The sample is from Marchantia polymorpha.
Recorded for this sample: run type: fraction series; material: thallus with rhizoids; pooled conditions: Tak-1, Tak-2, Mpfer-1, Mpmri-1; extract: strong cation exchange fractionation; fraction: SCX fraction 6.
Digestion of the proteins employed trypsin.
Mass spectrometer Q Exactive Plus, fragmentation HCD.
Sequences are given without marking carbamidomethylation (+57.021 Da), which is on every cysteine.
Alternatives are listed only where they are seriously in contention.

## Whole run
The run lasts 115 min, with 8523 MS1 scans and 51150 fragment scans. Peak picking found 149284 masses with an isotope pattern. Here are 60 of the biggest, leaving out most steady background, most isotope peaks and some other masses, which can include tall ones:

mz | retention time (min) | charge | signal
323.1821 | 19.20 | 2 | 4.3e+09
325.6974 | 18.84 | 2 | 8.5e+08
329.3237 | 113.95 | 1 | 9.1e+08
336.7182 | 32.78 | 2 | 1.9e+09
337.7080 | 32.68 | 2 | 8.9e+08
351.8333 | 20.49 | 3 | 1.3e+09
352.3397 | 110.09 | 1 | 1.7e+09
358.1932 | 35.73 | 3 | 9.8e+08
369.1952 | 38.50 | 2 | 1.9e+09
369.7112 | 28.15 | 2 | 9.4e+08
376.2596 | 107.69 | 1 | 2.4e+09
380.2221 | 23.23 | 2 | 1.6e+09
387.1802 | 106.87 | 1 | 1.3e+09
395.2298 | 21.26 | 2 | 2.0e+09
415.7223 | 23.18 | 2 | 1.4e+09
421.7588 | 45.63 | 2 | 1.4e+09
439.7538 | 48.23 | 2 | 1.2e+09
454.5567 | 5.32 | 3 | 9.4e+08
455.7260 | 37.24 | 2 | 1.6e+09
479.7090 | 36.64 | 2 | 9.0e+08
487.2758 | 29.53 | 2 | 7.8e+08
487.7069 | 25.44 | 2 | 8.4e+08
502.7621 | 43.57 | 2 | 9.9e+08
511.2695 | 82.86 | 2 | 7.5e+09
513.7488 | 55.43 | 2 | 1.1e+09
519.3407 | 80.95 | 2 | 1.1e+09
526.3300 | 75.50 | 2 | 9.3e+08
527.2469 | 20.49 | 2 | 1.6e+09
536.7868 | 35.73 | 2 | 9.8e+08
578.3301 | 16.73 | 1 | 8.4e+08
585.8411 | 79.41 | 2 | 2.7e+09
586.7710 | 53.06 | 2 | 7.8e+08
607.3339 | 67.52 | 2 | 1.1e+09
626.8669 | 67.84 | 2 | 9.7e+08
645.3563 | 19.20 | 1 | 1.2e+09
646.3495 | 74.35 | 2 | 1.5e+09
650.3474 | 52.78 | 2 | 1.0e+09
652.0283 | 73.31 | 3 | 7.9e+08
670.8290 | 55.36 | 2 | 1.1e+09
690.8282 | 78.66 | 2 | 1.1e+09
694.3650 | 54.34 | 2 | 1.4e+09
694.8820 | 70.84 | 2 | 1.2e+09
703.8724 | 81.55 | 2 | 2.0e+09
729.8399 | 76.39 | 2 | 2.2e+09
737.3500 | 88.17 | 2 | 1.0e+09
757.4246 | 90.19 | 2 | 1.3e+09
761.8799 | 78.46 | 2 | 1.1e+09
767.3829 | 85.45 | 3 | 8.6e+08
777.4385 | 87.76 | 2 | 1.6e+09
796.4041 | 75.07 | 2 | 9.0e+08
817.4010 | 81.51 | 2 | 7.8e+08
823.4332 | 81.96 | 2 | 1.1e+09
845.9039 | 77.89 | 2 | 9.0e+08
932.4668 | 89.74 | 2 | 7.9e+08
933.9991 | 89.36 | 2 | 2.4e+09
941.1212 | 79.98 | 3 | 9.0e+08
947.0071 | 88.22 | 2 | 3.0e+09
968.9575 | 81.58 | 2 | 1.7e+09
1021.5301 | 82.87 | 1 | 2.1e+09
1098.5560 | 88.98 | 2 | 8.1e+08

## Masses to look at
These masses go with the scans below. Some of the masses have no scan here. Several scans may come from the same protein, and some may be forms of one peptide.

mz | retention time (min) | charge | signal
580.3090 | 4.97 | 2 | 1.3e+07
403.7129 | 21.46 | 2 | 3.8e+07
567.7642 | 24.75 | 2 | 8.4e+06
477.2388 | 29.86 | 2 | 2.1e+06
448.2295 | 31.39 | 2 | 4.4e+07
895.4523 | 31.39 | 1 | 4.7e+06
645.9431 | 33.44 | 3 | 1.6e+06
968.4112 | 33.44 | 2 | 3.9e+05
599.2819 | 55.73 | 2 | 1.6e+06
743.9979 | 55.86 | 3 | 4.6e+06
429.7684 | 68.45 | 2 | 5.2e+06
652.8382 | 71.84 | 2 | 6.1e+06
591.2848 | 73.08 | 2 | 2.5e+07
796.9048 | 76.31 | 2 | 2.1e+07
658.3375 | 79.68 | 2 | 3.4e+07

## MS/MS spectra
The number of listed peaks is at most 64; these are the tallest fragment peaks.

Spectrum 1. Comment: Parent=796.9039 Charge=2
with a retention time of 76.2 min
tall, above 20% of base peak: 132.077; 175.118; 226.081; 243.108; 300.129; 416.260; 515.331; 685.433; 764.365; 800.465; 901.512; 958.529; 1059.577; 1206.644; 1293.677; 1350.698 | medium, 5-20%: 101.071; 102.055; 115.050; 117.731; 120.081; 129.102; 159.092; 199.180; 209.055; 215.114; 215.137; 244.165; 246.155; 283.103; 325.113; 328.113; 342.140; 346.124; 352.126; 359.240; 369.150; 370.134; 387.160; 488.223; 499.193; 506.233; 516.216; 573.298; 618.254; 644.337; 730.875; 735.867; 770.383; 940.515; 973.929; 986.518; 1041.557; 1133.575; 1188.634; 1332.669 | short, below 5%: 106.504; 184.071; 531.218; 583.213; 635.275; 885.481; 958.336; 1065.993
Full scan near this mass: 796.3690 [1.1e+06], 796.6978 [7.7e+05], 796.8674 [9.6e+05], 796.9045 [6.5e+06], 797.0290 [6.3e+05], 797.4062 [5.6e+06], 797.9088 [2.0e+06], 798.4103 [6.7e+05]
Ranking:
- NQGSFTGTDGLVGLAR (99%)
From: Peptidase A1 domain-containing protein (AXG93_2675s1150, A0A176VQW7)
Ions assigned: 1350.698: y14 | 958.529: y10 | 243.108: b2 | 1059.577: y11 | 1206.644: y12 | 226.081: b2-NH3 | 685.433: y7 | 416.260: y4 | 1293.677: y13 | 300.129: b3 | 800.465: y8 | 901.512: y9 | 175.118: y1 | 515.331: y5 | 246.155: y2 | 387.160: b4 | 120.081: imm. F | 283.103: b3-NH3 | 369.150: b4-H2O | 370.134: b4-NH3 | 730.875: y15-H2O++ | 516.216: b5-H2O | 215.114: a2 | 940.515: y10-H2O | 359.240: y3 | 1041.557: y11-H2O | 1188.634: y12-H2O | 618.254: b6-NH3 | 101.071: imm. Q | 635.275: b6

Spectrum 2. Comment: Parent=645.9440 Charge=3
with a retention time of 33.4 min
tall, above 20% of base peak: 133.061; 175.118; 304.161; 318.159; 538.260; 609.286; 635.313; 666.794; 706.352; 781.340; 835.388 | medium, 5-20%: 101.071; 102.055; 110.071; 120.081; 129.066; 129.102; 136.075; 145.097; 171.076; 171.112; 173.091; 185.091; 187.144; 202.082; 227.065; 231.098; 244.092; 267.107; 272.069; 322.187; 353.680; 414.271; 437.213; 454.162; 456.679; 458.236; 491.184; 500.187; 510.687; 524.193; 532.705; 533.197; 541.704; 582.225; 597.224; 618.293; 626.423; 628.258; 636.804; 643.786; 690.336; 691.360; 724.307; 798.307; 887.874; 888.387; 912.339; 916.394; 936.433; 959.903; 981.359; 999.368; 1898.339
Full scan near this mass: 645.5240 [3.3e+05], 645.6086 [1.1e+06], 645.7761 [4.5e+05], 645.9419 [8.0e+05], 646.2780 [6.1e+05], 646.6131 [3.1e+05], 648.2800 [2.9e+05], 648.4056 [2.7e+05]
Ranking:
- SDHNQTDNSTEAPTFDR with an M+1 precursor (99%)
From: THUMP domain-containing protein (AXG93_2338s1190, A0A176VHI3)
Ions assigned: 635.313: y5 | 706.352: y6 | 175.118: y1 | 318.159: y5++ | 835.388: y7 | 538.260: y4 | 491.184: b9-H2O++ | 936.433: y8 | 582.225: b5 | 102.055: imm. E | 110.071: imm. H | 120.081: imm. F | 912.339: b8 | 798.307: b7 | 437.213: y3 | 618.293: y5-NH3 | 981.359: b9-H2O | 999.368: b9 | 101.071: imm. Q | 454.162: b4 | 500.187: b9++ | 231.098: internal TE | 541.704: b10-H2O++ | 202.082: internal NS | 456.679: b8++ | 353.680: y6++

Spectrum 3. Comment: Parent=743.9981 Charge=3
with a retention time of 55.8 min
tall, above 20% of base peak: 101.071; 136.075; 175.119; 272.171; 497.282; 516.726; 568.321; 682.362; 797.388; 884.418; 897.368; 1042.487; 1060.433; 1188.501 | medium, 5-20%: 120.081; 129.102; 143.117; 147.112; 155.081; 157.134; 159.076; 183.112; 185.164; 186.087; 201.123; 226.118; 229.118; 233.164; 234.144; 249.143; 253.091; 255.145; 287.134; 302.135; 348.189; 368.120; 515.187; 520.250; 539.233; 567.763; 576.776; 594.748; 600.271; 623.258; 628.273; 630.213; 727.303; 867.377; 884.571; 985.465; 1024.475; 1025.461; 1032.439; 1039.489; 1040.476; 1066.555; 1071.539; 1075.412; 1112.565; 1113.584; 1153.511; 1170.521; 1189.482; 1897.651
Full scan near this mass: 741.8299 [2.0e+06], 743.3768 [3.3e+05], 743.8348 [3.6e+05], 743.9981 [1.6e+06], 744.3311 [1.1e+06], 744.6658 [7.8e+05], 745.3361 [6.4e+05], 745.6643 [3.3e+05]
Ranking:
- LDFDHDPGYQGTSDNAPQPR (99%)
From: 2-(3-amino-3-carboxypropyl)histidine synthase (Mp_1g23420, A0AAF6ATG3)
Ions assigned: 497.282: y4 | 136.075: imm. Y | 1042.487: y10 | 884.418: y8 | 1060.433: b9 | 272.171: y2 | 682.362: y6 | 897.368: b8 | 797.388: y7 | 175.119: y1 | 101.071: imm. Q | 568.321: y5 | 1188.501: b10 | 249.143: y4++ | 120.081: imm. F | 985.465: y9 | 515.187: internal DFDH | 201.123: a2 | 226.118: internal PQ | 1032.439: a9 | 1025.461: y10-NH3 | 253.091: internal DH | 1024.475: y10-H2O | 576.776: y11-H2O++ | 1153.511: y11-NH3 | 594.748: b10++ | 229.118: b2 | 255.145: y2-NH3 | 628.273: b5 | 348.189: a3 | 155.081: internal PG | 368.120: internal DHD | 159.076: internal GT | 623.258: b11++ | 186.087: internal QG | 287.134: internal QGT

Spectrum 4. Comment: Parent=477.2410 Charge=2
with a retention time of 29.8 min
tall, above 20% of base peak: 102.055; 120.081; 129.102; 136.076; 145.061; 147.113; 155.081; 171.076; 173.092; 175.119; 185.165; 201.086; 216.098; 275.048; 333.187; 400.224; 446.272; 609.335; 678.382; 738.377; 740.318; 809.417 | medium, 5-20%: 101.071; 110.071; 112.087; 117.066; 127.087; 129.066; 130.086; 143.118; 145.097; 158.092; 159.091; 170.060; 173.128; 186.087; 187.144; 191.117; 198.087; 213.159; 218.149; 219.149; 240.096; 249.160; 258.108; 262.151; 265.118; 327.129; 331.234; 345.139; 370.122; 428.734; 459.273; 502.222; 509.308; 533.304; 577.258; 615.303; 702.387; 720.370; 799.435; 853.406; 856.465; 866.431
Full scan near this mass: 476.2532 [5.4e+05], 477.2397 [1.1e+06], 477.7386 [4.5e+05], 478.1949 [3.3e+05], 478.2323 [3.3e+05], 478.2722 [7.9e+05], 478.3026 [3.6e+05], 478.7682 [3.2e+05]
Ranking:
- SGAEYLASR (90%)
From: 2-(3-amino-3-carboxypropyl)histidine synthase (Mp_1g23420, A0AAF6ATG3)
Ions assigned: 609.335: y5 | 145.061: b2 | 446.272: y4 | 738.377: y6 | 333.187: y3 | 216.098: b3 | 175.119: y1 | 136.076: imm. Y | 173.092: internal AE-CO | 201.086: internal AE | 102.055: imm. E | 809.417: y7 | 262.151: y2 | 345.139: b4 | 129.066: internal GA | 117.066: a2 | 101.071: internal GA-CO | 720.370: y6-H2O | 240.096: internal GAE-H2O | 866.431: y8 | 327.129: b4-H2O | 258.108: internal GAE | 112.087: imm. R-NH3 | 198.087: b3-H2O | 158.092: y1-NH3

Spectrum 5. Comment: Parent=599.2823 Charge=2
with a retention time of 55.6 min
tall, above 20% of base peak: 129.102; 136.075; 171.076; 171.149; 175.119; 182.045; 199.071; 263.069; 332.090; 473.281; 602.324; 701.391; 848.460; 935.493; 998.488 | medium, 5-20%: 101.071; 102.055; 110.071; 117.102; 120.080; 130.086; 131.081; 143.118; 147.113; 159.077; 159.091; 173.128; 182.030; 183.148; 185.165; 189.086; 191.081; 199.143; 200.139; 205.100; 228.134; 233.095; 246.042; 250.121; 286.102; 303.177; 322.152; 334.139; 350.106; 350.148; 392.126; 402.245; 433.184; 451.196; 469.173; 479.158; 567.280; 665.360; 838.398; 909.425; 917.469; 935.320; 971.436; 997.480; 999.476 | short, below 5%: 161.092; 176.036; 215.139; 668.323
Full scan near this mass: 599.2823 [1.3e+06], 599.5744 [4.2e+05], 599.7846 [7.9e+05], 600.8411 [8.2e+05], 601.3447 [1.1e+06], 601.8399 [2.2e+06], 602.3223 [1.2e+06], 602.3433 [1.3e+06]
Ranking:
- DM[+15.9949]SFVEAVQR (99%)
From: Uncharacterized protein (AXG93_3468s1000, A0A176WIN3)
Ions assigned: 935.493: y8 | 701.391: y6 | 602.324: y5 | 263.069: b2 | 848.460: y7 | 473.281: y4 | 175.119: y1 | 332.090: b3-H2O | 199.071: b2-CH4SO | 120.080: imm. F | 303.177: y2 | 402.245: y3 | 286.102: b3-CH4SO | 479.158: b4-H2O | 228.134: internal VQ | 101.071: imm. Q | 102.055: imm. E | 567.280: prec-CH4SO++ | 200.139: internal VQ-CO

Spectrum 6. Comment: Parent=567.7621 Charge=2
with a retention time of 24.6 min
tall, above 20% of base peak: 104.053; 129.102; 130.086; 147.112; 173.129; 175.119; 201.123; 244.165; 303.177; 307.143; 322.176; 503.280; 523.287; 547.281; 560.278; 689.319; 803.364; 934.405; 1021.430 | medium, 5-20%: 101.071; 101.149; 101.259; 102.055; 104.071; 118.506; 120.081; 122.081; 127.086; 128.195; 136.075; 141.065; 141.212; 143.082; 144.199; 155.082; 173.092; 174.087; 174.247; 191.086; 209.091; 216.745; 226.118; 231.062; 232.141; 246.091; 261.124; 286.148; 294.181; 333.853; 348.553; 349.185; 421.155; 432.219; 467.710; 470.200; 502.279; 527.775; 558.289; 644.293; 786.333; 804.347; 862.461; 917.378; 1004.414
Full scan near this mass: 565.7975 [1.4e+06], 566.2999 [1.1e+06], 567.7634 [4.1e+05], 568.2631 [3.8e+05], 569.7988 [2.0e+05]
Ranking:
- LSMNEQEQR (99%)
From: Uncharacterized protein (AXG93_3468s1000, A0A176WIN3)
Ions assigned: 803.364: y6 | 1021.430: y8 | 934.405: y7 | 104.053: imm. M | 173.129: a2 | 175.119: y1 | 560.278: y4 | 201.123: b2 | 689.319: y5 | 303.177: y2 | 1004.414: y8-NH3 | 432.219: y3 | 467.710: y7++ | 786.333: y6-NH3 | 917.378: y7-NH3 | 286.148: y2-NH3 | 246.091: internal MN | 101.071: imm. Q | 102.055: imm. E

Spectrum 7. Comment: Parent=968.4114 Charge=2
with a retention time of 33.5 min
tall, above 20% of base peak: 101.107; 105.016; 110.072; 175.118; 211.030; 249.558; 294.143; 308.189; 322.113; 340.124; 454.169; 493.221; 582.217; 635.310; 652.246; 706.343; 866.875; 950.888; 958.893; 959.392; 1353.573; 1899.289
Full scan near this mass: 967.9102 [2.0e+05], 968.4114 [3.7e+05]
Ranking:
- SDHNQTDNSTEAPTFDR with an M+1 precursor (90%)
From: THUMP domain-containing protein (AXG93_2338s1190, A0A176VHI3)
Ions assigned: 959.392: prec-NH3++ | 635.310: y5 | 340.124: b3 | 866.875: y15++ | 706.343: y6 | 958.893: prec-H2O++ | 1353.573: y12 | 454.169: b4 | 175.118: y1 | 582.217: b5 | 322.113: b3-H2O | 110.072: imm. H

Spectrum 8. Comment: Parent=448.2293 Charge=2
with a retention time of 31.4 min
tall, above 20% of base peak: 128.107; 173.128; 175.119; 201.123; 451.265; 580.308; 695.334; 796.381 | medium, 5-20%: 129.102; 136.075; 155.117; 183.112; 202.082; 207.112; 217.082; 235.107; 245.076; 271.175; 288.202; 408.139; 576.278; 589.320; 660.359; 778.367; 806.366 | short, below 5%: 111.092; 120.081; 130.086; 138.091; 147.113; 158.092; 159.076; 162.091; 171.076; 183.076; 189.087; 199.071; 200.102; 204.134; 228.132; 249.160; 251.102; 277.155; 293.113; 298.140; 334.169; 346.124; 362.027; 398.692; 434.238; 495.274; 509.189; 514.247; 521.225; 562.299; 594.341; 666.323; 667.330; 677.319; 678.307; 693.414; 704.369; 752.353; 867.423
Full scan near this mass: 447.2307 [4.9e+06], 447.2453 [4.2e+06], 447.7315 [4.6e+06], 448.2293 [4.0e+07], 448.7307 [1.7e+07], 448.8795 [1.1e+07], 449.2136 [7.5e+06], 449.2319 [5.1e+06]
Ranking:
- VTDEYIR (99%)
From: Uncharacterized protein (AXG93_3468s1000, A0A176WIN3)
Ions assigned: 695.334: y5 | 796.381: y6 | 173.128: a2 | 580.308: y4 | 201.123: b2 | 175.119: y1 | 451.265: y3 | 136.075: imm. Y | 217.082: internal TD | 408.139: internal DEY | 245.076: internal DE | 271.175: y2-NH3 | 778.367: y6-H2O | 183.112: b2-H2O | 288.202: y2 | 562.299: y4-H2O | 434.238: y3-NH3 | 346.124: internal TDE | 189.087: internal TD-CO | 199.071: internal TD-H2O | 678.307: y5-NH3 | 509.189: internal TDEY | 677.319: y5-H2O | 298.140: b3-H2O | 249.160: internal YI-CO | 158.092: y1-NH3 | 293.113: internal EY | 277.155: internal YI | 398.692: y6++ | 521.225: internal DEYI

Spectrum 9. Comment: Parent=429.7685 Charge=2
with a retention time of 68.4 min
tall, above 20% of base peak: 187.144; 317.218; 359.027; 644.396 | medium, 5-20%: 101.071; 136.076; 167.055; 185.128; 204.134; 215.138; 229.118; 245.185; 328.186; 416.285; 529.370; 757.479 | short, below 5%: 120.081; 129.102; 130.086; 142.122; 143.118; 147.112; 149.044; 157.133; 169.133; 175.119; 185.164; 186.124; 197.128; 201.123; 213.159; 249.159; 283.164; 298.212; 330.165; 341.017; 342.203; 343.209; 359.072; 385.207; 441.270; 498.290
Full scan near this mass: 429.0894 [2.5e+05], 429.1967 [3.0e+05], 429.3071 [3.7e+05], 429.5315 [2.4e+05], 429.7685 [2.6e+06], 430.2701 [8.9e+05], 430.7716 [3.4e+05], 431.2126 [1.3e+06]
Ranking:
- TLDLVLGK (99%)
From: Late embryogenesis abundant protein LEA-2 subgroup domain-containing protein (AXG93_3960s1340, A0A176VIL1)
Ions assigned: 187.144: a2 | 644.396: y6 | 317.218: y3 | 328.186: internal DLV | 204.134: y2 | 229.118: internal LD | 215.138: b2 | 529.370: y5 | 416.285: y4 | 757.479: y7 | 129.102: y1-H2O | 330.165: b3 | 201.123: internal LD-CO | 441.270: internal LDLV | 147.112: y1 | 186.124: y2-H2O | 213.159: internal LV | 342.203: internal LDL | 130.086: y1-NH3 | 185.164: internal LV-CO | 197.128: b2-H2O

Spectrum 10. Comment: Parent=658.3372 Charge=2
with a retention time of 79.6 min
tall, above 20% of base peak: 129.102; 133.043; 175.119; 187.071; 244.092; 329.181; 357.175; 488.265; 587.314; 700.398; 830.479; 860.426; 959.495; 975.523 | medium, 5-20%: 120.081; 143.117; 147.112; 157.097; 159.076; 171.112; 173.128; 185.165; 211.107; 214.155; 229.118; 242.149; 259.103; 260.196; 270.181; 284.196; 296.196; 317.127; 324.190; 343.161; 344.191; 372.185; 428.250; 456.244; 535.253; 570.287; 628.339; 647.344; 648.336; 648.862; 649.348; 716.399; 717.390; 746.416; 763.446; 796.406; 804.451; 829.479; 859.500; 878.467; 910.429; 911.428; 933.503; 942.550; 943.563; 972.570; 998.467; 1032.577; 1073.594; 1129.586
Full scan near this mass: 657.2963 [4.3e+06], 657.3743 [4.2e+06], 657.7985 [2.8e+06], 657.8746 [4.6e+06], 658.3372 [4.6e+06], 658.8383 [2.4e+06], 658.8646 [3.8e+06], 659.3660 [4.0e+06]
Ranking:
- GEGLVCLPSLDR (99%)
From: Uncharacterized protein (AXG93_3468s1000, A0A176WIN3)
Ions assigned: 860.426: y7 | 587.314: y5 | 959.495: y8 | 244.092: b3 | 329.181: a4 | 133.043: imm. C(cam) | 700.398: y6 | 175.119: y1 | 357.175: b4 | 187.071: b2 | 428.250: a5 | 159.076: a2 | 456.244: b5 | 570.287: y5-NH3 | 270.181: internal GLV

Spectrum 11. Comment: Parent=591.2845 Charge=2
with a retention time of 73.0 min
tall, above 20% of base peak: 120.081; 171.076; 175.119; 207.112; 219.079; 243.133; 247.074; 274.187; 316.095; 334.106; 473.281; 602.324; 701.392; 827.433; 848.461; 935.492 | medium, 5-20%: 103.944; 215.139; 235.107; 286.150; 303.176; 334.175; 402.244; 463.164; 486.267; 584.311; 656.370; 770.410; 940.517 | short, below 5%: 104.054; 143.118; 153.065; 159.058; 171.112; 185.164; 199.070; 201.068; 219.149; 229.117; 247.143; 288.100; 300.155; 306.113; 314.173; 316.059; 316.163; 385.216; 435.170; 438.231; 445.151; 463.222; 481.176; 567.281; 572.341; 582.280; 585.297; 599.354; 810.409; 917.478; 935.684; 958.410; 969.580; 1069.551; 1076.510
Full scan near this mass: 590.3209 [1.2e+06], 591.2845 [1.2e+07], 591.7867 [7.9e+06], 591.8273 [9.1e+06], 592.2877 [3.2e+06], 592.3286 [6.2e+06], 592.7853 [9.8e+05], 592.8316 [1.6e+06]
Relative to scan 5, the neutral mass is about 16.00 Da lighter. Shared peaks include that scan's y1, y2, y3, y4, y5, y6, y7 and y8. Moved by the same mass: that scan's b2 to 247.074.
Ranking:
- DMSFVEAVQR (99%)
From: Uncharacterized protein (AXG93_3468s1000, A0A176WIN3)
Ions assigned: 219.079: a2 | 602.324: y5 | 701.392: y6 | 935.492: y8 | 247.074: b2 | 848.461: y7 | 316.095: b3-H2O | 473.281: y4 | 207.112: internal SF-CO | 334.106: b3 | 120.081: imm. F | 175.119: y1 | 235.107: internal SF | 463.164: b4-H2O | 402.244: y3 | 303.176: y2 | 286.150: y2-NH3 | 584.311: y5-H2O | 334.175: internal SFV | 219.149: internal FV-CO | 917.478: y8-H2O | 104.054: imm. M | 306.113: a3 | 300.155: internal VEA | 481.176: b4 | 143.118: internal AV-CO | 247.143: internal FV | 229.117: internal VE | 585.297: y5-NH3 | 316.163: internal SFV-H2O | 582.280: prec-H2O++ | 171.112: internal AV | 385.216: y3-NH3
Apparently also in the isolation window: IEIGNGLPDVR (2+, m/z 591.83): 243.133: b2 | 274.187: y2 | 486.267: y4 | 599.354: y5 | 656.370: y6 | 770.410: y7 | 827.433: y8 | 940.517: y9

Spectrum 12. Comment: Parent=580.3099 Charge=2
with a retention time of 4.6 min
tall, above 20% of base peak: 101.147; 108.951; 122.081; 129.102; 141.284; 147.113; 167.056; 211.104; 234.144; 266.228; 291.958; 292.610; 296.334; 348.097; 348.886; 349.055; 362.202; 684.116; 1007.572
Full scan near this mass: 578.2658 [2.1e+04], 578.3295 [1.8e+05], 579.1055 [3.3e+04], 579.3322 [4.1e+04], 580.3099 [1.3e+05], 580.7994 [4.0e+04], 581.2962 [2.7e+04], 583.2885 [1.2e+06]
Ranking: not identified

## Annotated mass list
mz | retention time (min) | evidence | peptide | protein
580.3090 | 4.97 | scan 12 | no label | -
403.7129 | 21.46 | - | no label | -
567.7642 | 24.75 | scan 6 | LSMNEQEQR | Uncharacterized protein (A0A176WIN3)
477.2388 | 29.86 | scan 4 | SGAEYLASR | 2-(3-amino-3-carboxypropyl)histidine synthase (A0AAF6ATG3)
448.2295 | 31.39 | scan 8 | VTDEYIR | Uncharacterized protein (A0A176WIN3)
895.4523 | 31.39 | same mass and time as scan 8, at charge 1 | VTDEYIR | Uncharacterized protein (A0A176WIN3)
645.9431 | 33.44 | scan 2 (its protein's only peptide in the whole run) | SDHNQTDNSTEAPTFDR with an M+1 precursor | THUMP domain-containing protein (A0A176VHI3) (rests on one peptide)
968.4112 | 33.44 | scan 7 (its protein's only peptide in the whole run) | SDHNQTDNSTEAPTFDR with an M+1 precursor | THUMP domain-containing protein (A0A176VHI3) (rests on one peptide)
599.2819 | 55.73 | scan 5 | DM[+15.9949]SFVEAVQR | Uncharacterized protein (A0A176WIN3)
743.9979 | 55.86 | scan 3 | LDFDHDPGYQGTSDNAPQPR | 2-(3-amino-3-carboxypropyl)histidine synthase (A0AAF6ATG3)
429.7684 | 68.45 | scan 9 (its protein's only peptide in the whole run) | TLDLVLGK | Late embryogenesis abundant protein LEA-2 subgroup domain-containing protein (A0A176VIL1) (rests on one peptide)
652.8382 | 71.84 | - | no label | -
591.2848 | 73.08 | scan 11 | DMSFVEAVQR | Uncharacterized protein (A0A176WIN3)
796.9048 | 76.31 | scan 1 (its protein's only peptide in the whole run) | NQGSFTGTDGLVGLAR | Peptidase A1 domain-containing protein (A0A176VQW7) (rests on one peptide)
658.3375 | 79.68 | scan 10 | GEGLVCLPSLDR | Uncharacterized protein (A0A176WIN3)

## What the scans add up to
- Scans 3 and 4: 2 peptides of 2-(3-amino-3-carboxypropyl)histidine synthase (Mp_1g23420, A0AAF6ATG3). These scans cover residues 488-507 and 571-579 of its 617 residues.
- Scans 5, 6, 8, 10 and 11: 4 peptides of Uncharacterized protein (AXG93_3468s1000, A0A176WIN3). These scans cover residues 89-97, 191-202, 344-353 and 361-367 of its 472 residues.